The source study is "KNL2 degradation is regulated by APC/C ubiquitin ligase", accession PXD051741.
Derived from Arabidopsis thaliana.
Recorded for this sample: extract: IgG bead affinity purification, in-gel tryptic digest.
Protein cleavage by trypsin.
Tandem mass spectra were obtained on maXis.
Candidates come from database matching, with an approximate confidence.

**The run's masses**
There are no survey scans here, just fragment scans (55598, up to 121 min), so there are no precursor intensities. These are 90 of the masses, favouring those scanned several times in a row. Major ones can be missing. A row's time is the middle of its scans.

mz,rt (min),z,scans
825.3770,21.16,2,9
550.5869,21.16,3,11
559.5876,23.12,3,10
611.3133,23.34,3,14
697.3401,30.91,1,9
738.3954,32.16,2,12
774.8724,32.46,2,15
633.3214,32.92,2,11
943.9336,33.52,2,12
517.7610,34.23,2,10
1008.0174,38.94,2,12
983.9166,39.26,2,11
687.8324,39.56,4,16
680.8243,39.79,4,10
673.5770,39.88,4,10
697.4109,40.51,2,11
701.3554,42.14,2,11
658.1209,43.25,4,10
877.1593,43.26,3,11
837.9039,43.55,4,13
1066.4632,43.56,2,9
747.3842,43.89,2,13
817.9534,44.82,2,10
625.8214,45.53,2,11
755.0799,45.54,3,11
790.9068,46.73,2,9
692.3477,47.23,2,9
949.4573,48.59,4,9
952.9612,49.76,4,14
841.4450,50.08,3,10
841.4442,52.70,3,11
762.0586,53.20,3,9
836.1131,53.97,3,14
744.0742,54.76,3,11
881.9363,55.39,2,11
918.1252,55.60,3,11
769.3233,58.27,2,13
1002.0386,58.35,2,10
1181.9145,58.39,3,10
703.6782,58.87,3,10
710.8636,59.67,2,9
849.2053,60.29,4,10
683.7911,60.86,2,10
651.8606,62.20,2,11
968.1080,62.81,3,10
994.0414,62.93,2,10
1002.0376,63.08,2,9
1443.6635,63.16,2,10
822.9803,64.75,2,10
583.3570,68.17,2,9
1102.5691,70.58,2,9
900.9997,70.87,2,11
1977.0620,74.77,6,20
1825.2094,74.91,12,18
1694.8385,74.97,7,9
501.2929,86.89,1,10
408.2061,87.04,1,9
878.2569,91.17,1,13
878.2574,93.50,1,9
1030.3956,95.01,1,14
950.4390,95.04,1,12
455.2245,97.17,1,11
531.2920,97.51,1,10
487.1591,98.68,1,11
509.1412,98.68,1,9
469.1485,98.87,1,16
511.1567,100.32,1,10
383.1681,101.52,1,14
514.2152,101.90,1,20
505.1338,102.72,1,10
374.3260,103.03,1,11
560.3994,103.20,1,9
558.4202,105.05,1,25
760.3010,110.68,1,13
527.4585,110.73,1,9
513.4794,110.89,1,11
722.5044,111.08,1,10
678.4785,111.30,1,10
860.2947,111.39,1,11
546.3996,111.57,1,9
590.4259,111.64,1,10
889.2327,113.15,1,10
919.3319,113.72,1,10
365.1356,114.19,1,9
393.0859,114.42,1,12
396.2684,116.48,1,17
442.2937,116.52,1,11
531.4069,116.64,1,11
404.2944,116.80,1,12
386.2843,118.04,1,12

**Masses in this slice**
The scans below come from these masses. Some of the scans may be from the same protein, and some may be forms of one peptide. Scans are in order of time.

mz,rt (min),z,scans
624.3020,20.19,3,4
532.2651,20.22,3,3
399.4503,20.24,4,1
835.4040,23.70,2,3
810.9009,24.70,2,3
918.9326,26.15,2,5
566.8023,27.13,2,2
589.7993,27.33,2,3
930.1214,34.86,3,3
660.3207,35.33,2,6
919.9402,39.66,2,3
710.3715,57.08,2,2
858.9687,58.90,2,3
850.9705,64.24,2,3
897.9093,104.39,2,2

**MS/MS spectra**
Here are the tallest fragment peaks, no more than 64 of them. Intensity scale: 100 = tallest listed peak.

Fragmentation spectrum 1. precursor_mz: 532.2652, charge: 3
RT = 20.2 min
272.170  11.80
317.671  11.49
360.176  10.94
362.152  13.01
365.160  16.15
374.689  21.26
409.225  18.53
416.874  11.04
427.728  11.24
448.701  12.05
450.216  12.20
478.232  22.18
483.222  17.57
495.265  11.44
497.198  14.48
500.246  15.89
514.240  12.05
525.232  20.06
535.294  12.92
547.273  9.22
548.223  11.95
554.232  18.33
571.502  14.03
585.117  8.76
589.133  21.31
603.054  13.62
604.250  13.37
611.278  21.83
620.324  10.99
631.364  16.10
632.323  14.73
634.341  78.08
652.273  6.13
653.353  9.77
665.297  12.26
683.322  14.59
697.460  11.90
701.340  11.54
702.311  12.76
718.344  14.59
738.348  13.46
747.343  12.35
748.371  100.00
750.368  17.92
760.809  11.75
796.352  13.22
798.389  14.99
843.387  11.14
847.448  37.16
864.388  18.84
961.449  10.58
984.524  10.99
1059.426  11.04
Peak identities: 272.170 (y2 +PR), 409.225 (y3 +H), 634.341 (y5 +PQ), 317.671 (y5²⁺), 748.371 (y6 +N), 374.689 (y6²⁺), 847.448 (y7 +V), 984.524 (y8 +H), 483.222 (b5), 611.278 (b6 +Q), 961.449 (b9 +HVN)
Putative IDs:
#1 PPSSNQHVNPQHPR [0.99]
From: Translation initiation factor 3 N-terminal domain-containing protein (C24_LOCUS3374, A0A5S9WNK7)

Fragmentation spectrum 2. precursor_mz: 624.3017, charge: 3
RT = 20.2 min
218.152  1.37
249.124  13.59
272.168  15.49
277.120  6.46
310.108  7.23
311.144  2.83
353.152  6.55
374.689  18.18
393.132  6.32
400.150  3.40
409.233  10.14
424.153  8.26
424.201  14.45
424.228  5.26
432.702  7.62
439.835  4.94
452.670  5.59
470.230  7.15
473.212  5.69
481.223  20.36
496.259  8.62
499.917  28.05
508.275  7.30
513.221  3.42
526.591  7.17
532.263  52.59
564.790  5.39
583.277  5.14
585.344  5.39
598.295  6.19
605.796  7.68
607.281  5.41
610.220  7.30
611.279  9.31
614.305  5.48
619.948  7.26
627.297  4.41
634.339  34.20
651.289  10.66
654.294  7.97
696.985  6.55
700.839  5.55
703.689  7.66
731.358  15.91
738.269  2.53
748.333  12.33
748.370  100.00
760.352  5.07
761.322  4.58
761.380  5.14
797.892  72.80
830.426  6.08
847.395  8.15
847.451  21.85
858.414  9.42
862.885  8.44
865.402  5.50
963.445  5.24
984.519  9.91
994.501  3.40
Relative to scan 1, this peptide measures about 276.11 Da heavier. The peaks in common include that scan's y2, y3, y5, y6, y6²⁺, y7 and y8.
Peak identities: 272.168 (y2 +PR), 409.233 (y3 +H), 634.339 (y5 +PQ), 748.370 (y6 +N), 374.689 (y6²⁺), 847.451 (y7 +V), 424.228 (y7²⁺), 984.519 (y8 +H), 700.839 (y12²⁺), 499.917 (y13³⁺ +P), 797.892 (y14²⁺ +P), 532.263 (y14³⁺), 277.120 (b2 +FE), 731.358 (y6-NH3), 830.426 (y7-NH3), 249.124 (a2), 611.279 (PPSSNQ internal)
Putative IDs:
#1 FEPPSSNQHVNPQHPR [0.99]
From: Translation initiation factor 3 N-terminal domain-containing protein (C24_LOCUS3374, A0A5S9WNK7)

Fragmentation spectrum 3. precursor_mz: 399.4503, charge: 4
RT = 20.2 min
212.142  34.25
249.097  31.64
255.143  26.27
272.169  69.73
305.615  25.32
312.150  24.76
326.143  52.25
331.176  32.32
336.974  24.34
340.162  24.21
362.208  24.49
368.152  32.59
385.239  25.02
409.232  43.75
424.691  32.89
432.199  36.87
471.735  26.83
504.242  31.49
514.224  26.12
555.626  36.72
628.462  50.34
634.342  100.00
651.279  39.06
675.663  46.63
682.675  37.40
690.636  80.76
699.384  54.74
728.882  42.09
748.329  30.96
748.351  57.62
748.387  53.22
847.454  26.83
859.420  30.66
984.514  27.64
The same neutral mass as scan 1, at another charge and at about the same time. Shared peaks include that scan's y2, y3, y5, y6, y7 and y8.
Peak identities: 272.169 (y2 +PR), 409.232 (y3 +H), 634.342 (y5 +PQ), 748.387 (y6 +N), 847.454 (y7 +V), 984.514 (y8 +H), 748.329 (b7), 255.143 (y2-NH3), 340.162 (NPQ internal), 514.224 (PSSNQ internal)
Putative IDs:
#1 PPSSNQHVNPQHPR [0.90]
From: Translation initiation factor 3 N-terminal domain-containing protein (C24_LOCUS3374, A0A5S9WNK7)

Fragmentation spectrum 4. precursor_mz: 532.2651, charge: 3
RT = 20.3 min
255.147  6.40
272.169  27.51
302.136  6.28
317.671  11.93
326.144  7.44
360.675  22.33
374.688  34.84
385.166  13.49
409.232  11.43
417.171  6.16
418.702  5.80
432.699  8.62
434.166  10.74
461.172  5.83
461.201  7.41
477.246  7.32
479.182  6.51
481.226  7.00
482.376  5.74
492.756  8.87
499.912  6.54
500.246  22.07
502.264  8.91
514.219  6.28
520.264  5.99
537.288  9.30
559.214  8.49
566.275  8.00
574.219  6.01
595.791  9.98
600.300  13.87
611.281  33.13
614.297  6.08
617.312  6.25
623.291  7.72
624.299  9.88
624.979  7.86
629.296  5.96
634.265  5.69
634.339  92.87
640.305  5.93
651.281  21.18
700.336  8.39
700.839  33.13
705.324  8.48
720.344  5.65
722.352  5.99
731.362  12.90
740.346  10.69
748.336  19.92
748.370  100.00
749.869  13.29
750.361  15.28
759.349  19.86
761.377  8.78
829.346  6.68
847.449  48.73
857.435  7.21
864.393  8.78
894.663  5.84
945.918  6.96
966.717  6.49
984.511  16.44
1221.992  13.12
The same precursor as scan 1 and at about the same time. The peaks in common include that scan's b6, y2, y3, y5, y5²⁺, y7 and y8.
Peak identities: 272.169 (y2 +PR), 409.232 (y3 +H), 537.288 (y4 +Q), 634.339 (y5 +P), 317.671 (y5²⁺), 847.449 (y7 +VN), 984.511 (y8 +H), 492.756 (y8²⁺), 700.839 (y12²⁺), 499.912 (y13³⁺ +P), 611.281 (b6), 748.336 (b7 +H), 481.226 (b9²⁺ +VN), 255.147 (y2-NH3), 520.264 (y4-NH3), 617.312 (y5-NH3), 731.362 (y6-NH3), 720.344 (a7), 417.171 (SSNQ internal), 514.219 (PSSNQ internal), 651.281 (PSSNQH internal)
Putative IDs:
#1 PPSSNQHVNPQHPR [0.99]
From: Translation initiation factor 3 N-terminal domain-containing protein (C24_LOCUS3374, A0A5S9WNK7)

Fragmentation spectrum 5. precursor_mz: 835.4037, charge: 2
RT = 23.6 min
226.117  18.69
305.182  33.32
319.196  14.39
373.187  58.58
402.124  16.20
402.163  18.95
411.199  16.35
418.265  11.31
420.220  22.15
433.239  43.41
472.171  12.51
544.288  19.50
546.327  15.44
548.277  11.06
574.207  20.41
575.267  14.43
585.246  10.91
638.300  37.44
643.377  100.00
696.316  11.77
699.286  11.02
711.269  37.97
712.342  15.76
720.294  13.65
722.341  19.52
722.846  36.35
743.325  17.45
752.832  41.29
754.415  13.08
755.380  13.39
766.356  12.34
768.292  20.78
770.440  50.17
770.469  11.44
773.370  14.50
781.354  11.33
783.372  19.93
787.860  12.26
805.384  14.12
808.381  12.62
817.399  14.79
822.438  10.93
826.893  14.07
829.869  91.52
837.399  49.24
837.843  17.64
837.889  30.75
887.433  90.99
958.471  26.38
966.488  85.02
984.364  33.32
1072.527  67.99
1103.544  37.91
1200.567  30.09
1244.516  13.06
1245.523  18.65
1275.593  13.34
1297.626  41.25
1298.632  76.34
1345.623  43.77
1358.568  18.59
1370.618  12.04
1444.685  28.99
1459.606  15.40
Peak identities: 420.220 (y4), 548.277 (y5 +Q), 887.433 (y8 +PNQ), 958.471 (y9 +A), 1200.567 (y11 +NQ), 1297.626 (y12 +P), 1444.685 (y13 +F), 722.846 (y13²⁺), 226.117 (b2 +PQ), 373.187 (b3 +F), 712.342 (b6 +PNQ), 783.372 (b7 +A), 766.356 (b7-NH3), 755.380 (a7), 826.893 (precursor-NH3²⁺), 411.199 (PNQA internal)
Putative IDs:
#1 PQFPNQAPNQQSTGR [0.99]
From: Translation initiation factor 3 N-terminal domain-containing protein (C24_LOCUS3374, A0A5S9WNK7)

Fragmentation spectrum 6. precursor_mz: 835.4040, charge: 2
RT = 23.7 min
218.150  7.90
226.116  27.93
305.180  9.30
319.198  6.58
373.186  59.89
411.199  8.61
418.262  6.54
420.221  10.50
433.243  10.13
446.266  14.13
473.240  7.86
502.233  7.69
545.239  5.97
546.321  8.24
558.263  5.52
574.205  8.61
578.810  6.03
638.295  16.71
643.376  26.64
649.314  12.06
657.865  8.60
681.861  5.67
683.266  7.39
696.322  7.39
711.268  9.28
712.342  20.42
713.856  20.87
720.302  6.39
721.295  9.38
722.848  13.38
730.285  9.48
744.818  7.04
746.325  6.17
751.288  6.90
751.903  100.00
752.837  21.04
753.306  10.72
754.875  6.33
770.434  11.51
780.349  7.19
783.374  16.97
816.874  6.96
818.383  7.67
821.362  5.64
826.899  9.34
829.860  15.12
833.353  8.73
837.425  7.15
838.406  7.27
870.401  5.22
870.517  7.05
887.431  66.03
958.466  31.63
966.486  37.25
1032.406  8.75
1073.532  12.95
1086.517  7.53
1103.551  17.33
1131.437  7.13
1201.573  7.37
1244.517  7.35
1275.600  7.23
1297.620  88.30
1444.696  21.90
Same precursor as scan 5 and at about the same time. Recurring here: scan 5's b6, b7, y4, y8, y9, y12, y13 and y13²⁺.
Peak identities: 420.221 (y4), 887.431 (y8), 958.466 (y9 +A), 1086.517 (y10 +Q), 1297.620 (y12 +PN), 649.314 (y12²⁺), 1444.696 (y13 +F), 722.848 (y13²⁺), 226.116 (b2 +PQ), 373.186 (b3 +F), 712.342 (b6 +PNQ), 783.374 (b7 +A), 870.401 (y8-NH3), 826.899 (precursor-NH3²⁺), 411.199 (PNQA internal)
Putative IDs:
#1 PQFPNQAPNQQSTGR [0.90]
From: Translation initiation factor 3 N-terminal domain-containing protein (C24_LOCUS3374, A0A5S9WNK7)

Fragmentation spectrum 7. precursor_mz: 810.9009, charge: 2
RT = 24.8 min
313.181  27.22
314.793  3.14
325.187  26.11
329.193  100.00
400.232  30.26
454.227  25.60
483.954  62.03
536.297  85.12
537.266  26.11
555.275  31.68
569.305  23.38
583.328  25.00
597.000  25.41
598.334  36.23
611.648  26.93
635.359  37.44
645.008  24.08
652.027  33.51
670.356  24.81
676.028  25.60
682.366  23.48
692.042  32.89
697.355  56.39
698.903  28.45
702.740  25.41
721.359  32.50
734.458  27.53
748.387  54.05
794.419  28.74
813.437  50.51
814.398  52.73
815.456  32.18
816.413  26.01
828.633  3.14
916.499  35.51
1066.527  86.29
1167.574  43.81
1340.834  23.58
Peak identities: 329.193 (y3 +PGR), 400.232 (y4 +A), 598.334 (y6 +PT), 1066.527 (y10), 1167.574 (y11 +T), 325.187 (b3 +LPN), 454.227 (b4 +E), 555.275 (b5 +T), 537.266 (b5-H2O)
Putative IDs:
#1 LPNETPNEQPTAPGR [0.90]
From: Translation initiation factor 3 N-terminal domain-containing protein (C24_LOCUS3374, A0A5S9WNK7)

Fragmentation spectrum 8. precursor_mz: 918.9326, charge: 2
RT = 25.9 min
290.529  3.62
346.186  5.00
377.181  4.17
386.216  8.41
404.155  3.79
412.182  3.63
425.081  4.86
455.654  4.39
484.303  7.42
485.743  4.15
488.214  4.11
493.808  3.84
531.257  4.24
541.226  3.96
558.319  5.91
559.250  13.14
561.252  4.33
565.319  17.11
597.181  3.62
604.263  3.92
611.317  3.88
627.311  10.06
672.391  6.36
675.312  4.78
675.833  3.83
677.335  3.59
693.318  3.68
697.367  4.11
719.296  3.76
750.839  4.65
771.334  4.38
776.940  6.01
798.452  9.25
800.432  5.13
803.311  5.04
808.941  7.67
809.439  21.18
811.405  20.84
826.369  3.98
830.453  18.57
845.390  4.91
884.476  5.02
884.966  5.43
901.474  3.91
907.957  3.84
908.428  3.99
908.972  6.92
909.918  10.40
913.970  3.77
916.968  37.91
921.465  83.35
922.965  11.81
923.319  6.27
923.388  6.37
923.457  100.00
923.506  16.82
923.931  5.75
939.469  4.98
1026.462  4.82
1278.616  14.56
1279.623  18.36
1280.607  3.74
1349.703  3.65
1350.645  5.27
Peak identities: 386.216 (y3 +PNR), 627.311 (y6 +GPS), 811.405 (y8 +PS), 939.469 (y9 +Q), 1278.616 (y12 +PNQ), 845.390 (y16²⁺), 488.214 (b4), 559.250 (b5 +A), 1026.462 (b9), 921.465 (y9-H2O), 531.257 (a5), 909.918 (precursor-H2O²⁺), 412.182 (PDQA internal), 1279.623 (y12 M+1)
Putative IDs:
#1 FPDQAPNQQPSGPSPNR [0.90]
From: Translation initiation factor 3 N-terminal domain-containing protein (C24_LOCUS3374, A0A5S9WNK7)

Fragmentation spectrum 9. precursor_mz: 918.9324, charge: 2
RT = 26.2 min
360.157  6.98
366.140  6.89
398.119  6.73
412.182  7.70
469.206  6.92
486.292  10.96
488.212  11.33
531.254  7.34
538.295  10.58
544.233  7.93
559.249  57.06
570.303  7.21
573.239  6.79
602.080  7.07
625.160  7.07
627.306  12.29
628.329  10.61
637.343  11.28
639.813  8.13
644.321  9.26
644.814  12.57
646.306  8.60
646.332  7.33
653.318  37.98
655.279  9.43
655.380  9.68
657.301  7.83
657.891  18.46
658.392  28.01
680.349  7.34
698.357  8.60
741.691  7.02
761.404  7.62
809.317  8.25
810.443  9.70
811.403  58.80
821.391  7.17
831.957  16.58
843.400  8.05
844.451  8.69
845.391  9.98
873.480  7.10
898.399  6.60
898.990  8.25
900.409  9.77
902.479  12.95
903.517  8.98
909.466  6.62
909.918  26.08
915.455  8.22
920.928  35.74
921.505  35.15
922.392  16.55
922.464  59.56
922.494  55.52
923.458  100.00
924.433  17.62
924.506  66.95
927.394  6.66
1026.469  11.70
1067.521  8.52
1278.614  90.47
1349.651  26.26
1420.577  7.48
Same precursor as scan 8 and at about the same time. Shared peaks include scan 8's b4, b5, b9, y8, y12 and y16²⁺.
Peak identities: 570.303 (y5), 811.403 (y8 +PSG), 1067.521 (y10 +QQ), 1278.614 (y12 +PN), 639.813 (y12²⁺), 1349.651 (y13 +A), 845.391 (y16²⁺ +PDQ), 360.157 (b3 +FPD), 488.212 (b4 +Q), 559.249 (b5 +A), 898.399 (b8 +PNQ), 1026.469 (b9 +Q), 531.254 (a5), 909.918 (precursor-H2O²⁺), 412.182 (PDQA internal)
Putative IDs:
#1 FPDQAPNQQPSGPSPNR [0.99]
From: Translation initiation factor 3 N-terminal domain-containing protein (C24_LOCUS3374, A0A5S9WNK7)

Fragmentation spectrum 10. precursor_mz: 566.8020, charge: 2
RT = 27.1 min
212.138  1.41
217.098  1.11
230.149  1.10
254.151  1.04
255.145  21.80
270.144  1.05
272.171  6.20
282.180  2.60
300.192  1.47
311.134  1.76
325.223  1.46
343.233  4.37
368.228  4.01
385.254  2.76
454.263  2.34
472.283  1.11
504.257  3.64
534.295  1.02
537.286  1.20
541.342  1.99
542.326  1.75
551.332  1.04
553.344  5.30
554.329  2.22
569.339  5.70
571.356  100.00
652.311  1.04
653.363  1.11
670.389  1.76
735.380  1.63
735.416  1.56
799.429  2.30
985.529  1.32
Peak identities: 343.233 (y3 +PVK), 542.326 (y5 +AQ), 670.389 (y6 +Q), 799.429 (y7 +E), 985.529 (y9 +SV), 325.223 (y3-H2O), 454.263 (y4-NH3), 653.363 (y6-NH3), 217.098 (b2-H2O)
Putative IDs:
#1 FSVEQAQPVK [0.90]
From: Translation initiation factor 3 N-terminal domain-containing protein (C24_LOCUS3374, A0A5S9WNK7)

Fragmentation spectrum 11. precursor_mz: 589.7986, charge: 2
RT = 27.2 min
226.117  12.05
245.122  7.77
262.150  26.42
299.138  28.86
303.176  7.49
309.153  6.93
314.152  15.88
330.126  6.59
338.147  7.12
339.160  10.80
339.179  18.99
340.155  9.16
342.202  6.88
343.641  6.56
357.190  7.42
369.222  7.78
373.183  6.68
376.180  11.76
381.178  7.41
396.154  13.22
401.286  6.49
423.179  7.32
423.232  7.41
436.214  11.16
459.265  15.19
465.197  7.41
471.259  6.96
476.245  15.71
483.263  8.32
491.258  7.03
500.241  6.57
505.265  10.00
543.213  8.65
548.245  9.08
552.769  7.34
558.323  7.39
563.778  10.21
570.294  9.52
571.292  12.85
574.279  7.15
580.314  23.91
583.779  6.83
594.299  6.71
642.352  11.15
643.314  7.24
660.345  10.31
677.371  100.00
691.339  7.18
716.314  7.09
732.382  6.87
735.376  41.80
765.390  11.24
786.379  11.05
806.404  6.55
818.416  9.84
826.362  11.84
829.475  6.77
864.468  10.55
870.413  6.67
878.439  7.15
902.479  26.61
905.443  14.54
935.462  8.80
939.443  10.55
Peak identities: 369.222 (y3 +PPR), 483.263 (y4 +N), 580.314 (y5 +P), 677.371 (y6 +P), 902.479 (y8 +PQ), 660.345 (y6-NH3), 309.153 (PPN internal)
Putative IDs:
#1 FEPQPPNPPR [0.85]
#2 another sequence or form [0.15]
From: Translation initiation factor 3 N-terminal domain-containing protein (C24_LOCUS3374, A0A5S9WNK7)

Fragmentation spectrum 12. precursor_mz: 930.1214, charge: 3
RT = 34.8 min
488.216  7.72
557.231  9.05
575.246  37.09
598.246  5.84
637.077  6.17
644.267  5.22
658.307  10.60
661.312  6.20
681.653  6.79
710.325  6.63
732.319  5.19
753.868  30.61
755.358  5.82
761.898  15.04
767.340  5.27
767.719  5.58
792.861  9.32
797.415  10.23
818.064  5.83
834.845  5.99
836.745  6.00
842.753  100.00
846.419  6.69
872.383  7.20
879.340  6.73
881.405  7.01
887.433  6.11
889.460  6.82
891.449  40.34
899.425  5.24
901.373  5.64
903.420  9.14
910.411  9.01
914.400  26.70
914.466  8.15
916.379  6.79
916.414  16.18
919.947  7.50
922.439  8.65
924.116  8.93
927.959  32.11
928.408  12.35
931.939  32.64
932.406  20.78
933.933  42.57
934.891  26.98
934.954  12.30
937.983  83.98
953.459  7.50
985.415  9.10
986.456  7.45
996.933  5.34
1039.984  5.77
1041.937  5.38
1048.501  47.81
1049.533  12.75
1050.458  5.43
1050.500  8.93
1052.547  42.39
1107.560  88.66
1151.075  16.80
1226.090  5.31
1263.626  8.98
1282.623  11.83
Peak identities: 761.898 (y13²⁺), 797.415 (y14²⁺ +A), 889.460 (y16²⁺ +PS), 937.983 (y17²⁺ +P), 1107.560 (y20²⁺ +PNQ), 1151.075 (y21²⁺ +S), 1263.626 (y23²⁺ +PQ), 842.753 (y23³⁺), 488.216 (b4), 575.246 (b5 +S), 914.400 (b8 +PNQ), 557.231 (b5-H2O), 924.116 (precursor-H2O³⁺)
Putative IDs:
#1 FDPQSPNQPPSAPRPQFPNQQPTGR [0.90]
From: Translation initiation factor 3 N-terminal domain-containing protein (C24_LOCUS3374, A0A5S9WNK7)

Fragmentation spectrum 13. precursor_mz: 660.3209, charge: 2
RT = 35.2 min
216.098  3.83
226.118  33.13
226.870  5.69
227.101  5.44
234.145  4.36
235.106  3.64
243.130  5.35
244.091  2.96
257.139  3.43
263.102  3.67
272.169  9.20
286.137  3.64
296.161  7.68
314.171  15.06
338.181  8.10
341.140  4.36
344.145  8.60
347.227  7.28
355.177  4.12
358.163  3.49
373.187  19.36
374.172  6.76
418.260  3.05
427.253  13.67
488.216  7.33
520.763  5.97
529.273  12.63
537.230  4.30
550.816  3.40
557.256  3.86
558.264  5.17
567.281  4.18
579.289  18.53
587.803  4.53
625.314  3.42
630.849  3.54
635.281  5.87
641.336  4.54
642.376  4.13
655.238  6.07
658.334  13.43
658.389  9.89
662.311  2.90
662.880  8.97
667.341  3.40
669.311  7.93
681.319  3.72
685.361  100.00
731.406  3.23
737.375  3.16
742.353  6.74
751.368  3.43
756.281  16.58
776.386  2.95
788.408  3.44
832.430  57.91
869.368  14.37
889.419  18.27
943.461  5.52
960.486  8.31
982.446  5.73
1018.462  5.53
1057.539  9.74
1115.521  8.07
Peak identities: 272.169 (y2 +PR), 685.361 (y6), 832.430 (y7 +F), 960.486 (y8 +Q), 1057.539 (y9 +P), 529.273 (y9²⁺), 263.102 (b2 +FD), 488.216 (b4 +PQ), 635.281 (b5 +F), 943.461 (y8-NH3), 520.763 (y9-NH3²⁺), 235.106 (a2), 373.187 (PQF internal)
Putative IDs:
#1 FDPQFPSQTPR [0.99]
From: Translation initiation factor 3 N-terminal domain-containing protein (C24_LOCUS3374, A0A5S9WNK7)

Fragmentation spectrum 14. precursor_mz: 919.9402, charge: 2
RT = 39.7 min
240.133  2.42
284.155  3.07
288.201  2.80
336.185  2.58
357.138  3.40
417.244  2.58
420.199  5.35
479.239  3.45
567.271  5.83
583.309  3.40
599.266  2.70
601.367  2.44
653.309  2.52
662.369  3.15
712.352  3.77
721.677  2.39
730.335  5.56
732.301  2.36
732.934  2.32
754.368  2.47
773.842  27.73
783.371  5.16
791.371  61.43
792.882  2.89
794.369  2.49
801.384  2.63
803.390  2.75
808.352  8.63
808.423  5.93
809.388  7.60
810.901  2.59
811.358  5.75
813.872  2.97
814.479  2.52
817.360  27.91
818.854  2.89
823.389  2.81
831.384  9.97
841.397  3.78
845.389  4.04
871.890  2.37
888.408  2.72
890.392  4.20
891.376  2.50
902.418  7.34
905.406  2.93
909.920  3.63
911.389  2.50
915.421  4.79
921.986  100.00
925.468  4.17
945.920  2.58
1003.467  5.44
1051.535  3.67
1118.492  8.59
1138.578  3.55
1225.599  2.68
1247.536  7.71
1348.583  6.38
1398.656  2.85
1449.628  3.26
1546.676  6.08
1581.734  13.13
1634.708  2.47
Peak identities: 288.201 (y2 +LR), 417.244 (y3 +E), 601.367 (y5 +AI), 1051.535 (y9), 1138.578 (y10 +S), 1225.599 (y11 +S), 1581.734 (y15), 791.371 (y15²⁺), 240.133 (b3-H2O), 357.138 (PSGD internal)
Putative IDs:
#1 ASVPSGDSSGTYEAIELR [0.90]
From: Cytosolic enolase 3 (ENO3, Q9ZW34)

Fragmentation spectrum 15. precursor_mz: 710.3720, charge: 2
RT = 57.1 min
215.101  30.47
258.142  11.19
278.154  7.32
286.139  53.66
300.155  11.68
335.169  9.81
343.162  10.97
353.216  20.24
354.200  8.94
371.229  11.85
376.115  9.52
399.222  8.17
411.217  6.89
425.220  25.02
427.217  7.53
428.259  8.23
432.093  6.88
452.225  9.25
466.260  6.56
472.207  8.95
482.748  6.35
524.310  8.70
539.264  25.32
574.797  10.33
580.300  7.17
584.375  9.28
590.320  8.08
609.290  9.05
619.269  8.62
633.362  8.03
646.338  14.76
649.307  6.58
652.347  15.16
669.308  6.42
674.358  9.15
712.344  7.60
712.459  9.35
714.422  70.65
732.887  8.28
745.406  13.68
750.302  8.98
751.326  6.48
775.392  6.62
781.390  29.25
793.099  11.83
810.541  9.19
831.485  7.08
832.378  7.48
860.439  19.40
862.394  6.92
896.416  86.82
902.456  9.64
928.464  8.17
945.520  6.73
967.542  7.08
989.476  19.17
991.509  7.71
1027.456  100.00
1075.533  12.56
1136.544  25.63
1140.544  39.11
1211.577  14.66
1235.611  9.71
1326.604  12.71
Peak identities: 646.338 (y6), 745.406 (y7 +V), 860.439 (y8 +D), 989.476 (y9 +E), 1136.544 (y10 +F), 1235.611 (y11 +V), 258.142 (y2-H2O), 371.229 (y3-H2O)
Putative IDs:
#1 AIVFEDVADALEK [0.90]
From: Probable bifunctional methylthioribulose-1-phosphate dehydratase/enolase-phosphatase E1 (At5g53850, Q9FN41)

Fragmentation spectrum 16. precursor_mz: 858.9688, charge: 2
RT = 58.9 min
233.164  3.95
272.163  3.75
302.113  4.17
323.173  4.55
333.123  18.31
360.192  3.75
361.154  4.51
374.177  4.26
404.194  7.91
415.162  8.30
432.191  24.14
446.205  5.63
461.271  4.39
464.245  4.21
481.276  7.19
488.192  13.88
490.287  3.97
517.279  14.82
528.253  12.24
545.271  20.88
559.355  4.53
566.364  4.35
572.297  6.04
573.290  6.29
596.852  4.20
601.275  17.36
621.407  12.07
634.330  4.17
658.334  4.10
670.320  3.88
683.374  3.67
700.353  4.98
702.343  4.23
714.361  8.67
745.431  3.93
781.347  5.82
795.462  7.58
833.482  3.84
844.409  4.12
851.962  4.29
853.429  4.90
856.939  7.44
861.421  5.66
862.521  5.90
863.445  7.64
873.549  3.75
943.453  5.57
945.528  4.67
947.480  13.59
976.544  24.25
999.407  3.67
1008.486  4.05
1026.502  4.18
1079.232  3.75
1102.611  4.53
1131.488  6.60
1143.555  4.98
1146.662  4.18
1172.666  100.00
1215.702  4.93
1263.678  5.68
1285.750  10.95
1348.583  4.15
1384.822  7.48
Peak identities: 461.271 (y5), 976.544 (y10), 1172.666 (y12 +PV), 1285.750 (y13 +L), 1384.822 (y14 +V), 333.123 (b3 +ANM[+15.9949]), 432.191 (b4 +V), 545.271 (b5 +L), 415.162 (b4-NH3), 481.276 (b5-CH4SO), 528.253 (b5-NH3), 404.194 (a4), 517.279 (a5), 360.192 (M[+15.9949]VL internal), 361.154 (NM[+15.9949]V internal)
Putative IDs:
#1 ANM[+15.9949]VLPVPAFTVLSGGK [0.90]
From: Cytosolic enolase 3 (ENO3, Q9ZW34)

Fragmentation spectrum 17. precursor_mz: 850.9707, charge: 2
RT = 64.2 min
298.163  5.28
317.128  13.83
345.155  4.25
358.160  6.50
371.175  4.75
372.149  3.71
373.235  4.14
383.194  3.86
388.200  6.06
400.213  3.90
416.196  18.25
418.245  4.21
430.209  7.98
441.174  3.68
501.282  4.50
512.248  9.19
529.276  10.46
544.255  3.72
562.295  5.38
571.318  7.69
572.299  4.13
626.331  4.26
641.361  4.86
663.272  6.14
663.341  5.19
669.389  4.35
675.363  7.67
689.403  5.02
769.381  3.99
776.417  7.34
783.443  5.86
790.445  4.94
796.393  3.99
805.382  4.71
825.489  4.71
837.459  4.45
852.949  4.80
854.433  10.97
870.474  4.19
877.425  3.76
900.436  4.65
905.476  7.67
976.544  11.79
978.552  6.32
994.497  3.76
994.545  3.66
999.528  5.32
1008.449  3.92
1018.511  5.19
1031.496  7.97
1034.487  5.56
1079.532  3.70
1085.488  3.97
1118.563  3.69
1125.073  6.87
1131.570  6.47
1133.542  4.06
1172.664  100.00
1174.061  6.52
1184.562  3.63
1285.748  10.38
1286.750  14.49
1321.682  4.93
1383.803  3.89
Against scan 16, the neutral mass is about 16.00 Da lighter. The peaks in common include that scan's y10, y12 and y13. Shifted by that mass: that scan's b3 to 317.128, b4 to 416.196, b5 to 529.276.
Peak identities: 976.544 (y10), 1172.664 (y12 +PV), 1285.748 (y13 +L), 317.128 (b3 +ANM), 416.196 (b4 +V), 529.276 (b5 +L), 626.331 (b6 +P), 790.445 (y8-H2O), 512.248 (b5-NH3), 388.200 (a4), 501.282 (a5), 345.155 (NMV internal), 1286.750 (y13 M+1)
Putative IDs:
#1 ANMVLPVPAFTVLSGGK [0.90]
From: Cytosolic enolase 3 (ENO3, Q9ZW34)

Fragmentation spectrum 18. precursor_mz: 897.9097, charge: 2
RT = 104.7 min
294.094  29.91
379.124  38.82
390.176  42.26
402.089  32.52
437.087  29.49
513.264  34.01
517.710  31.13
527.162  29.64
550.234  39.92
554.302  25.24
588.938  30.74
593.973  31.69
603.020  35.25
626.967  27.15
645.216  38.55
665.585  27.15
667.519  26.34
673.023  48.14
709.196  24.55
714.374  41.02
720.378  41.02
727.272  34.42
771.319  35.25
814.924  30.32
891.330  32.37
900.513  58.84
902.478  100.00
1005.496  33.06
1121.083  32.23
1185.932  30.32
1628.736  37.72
Peak identities: no assignments
Putative IDs: no peptide assigned

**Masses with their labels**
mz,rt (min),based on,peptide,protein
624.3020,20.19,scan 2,FEPPSSNQHVNPQHPR,Translation initiation factor 3 N-terminal domain-containing protein (A0A5S9WNK7)
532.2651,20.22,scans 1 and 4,PPSSNQHVNPQHPR,Translation initiation factor 3 N-terminal domain-containing protein (A0A5S9WNK7)
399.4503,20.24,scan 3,PPSSNQHVNPQHPR,Translation initiation factor 3 N-terminal domain-containing protein (A0A5S9WNK7)
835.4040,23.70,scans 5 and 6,PQFPNQAPNQQSTGR,Translation initiation factor 3 N-terminal domain-containing protein (A0A5S9WNK7)
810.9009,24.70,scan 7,LPNETPNEQPTAPGR,Translation initiation factor 3 N-terminal domain-containing protein (A0A5S9WNK7)
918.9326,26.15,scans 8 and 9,FPDQAPNQQPSGPSPNR,Translation initiation factor 3 N-terminal domain-containing protein (A0A5S9WNK7)
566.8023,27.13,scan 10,FSVEQAQPVK,Translation initiation factor 3 N-terminal domain-containing protein (A0A5S9WNK7)
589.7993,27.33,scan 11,FEPQPPNPPR,Translation initiation factor 3 N-terminal domain-containing protein (A0A5S9WNK7)
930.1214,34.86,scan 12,FDPQSPNQPPSAPRPQFPNQQPTGR,Translation initiation factor 3 N-terminal domain-containing protein (A0A5S9WNK7)
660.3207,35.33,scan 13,FDPQFPSQTPR,Translation initiation factor 3 N-terminal domain-containing protein (A0A5S9WNK7)
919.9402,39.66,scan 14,ASVPSGDSSGTYEAIELR,ENO3
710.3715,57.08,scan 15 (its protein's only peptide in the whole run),AIVFEDVADALEK,At5g53850 (rests on one peptide)
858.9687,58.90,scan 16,ANM[+15.9949]VLPVPAFTVLSGGK,ENO3
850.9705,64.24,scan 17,ANMVLPVPAFTVLSGGK,ENO3
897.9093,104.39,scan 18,not assigned,-

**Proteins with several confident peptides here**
- Scans 1, 2, 3, 4, 5, 6, 7, 8, 9, 10, 11, 12 and 13: 9 peptides of Translation initiation factor 3 N-terminal domain-containing protein (C24_LOCUS3374, A0A5S9WNK7). These scans cover residues 303-312, 335-350, 364-414, 431-447, 471-480 and 489-503 of its 520 residues.
- Scans 14, 16 and 17: 2 peptides of Cytosolic enolase 3 (ENO3, Q9ZW34). These scans cover residues 77-94 and 183-199 of its 475 residues.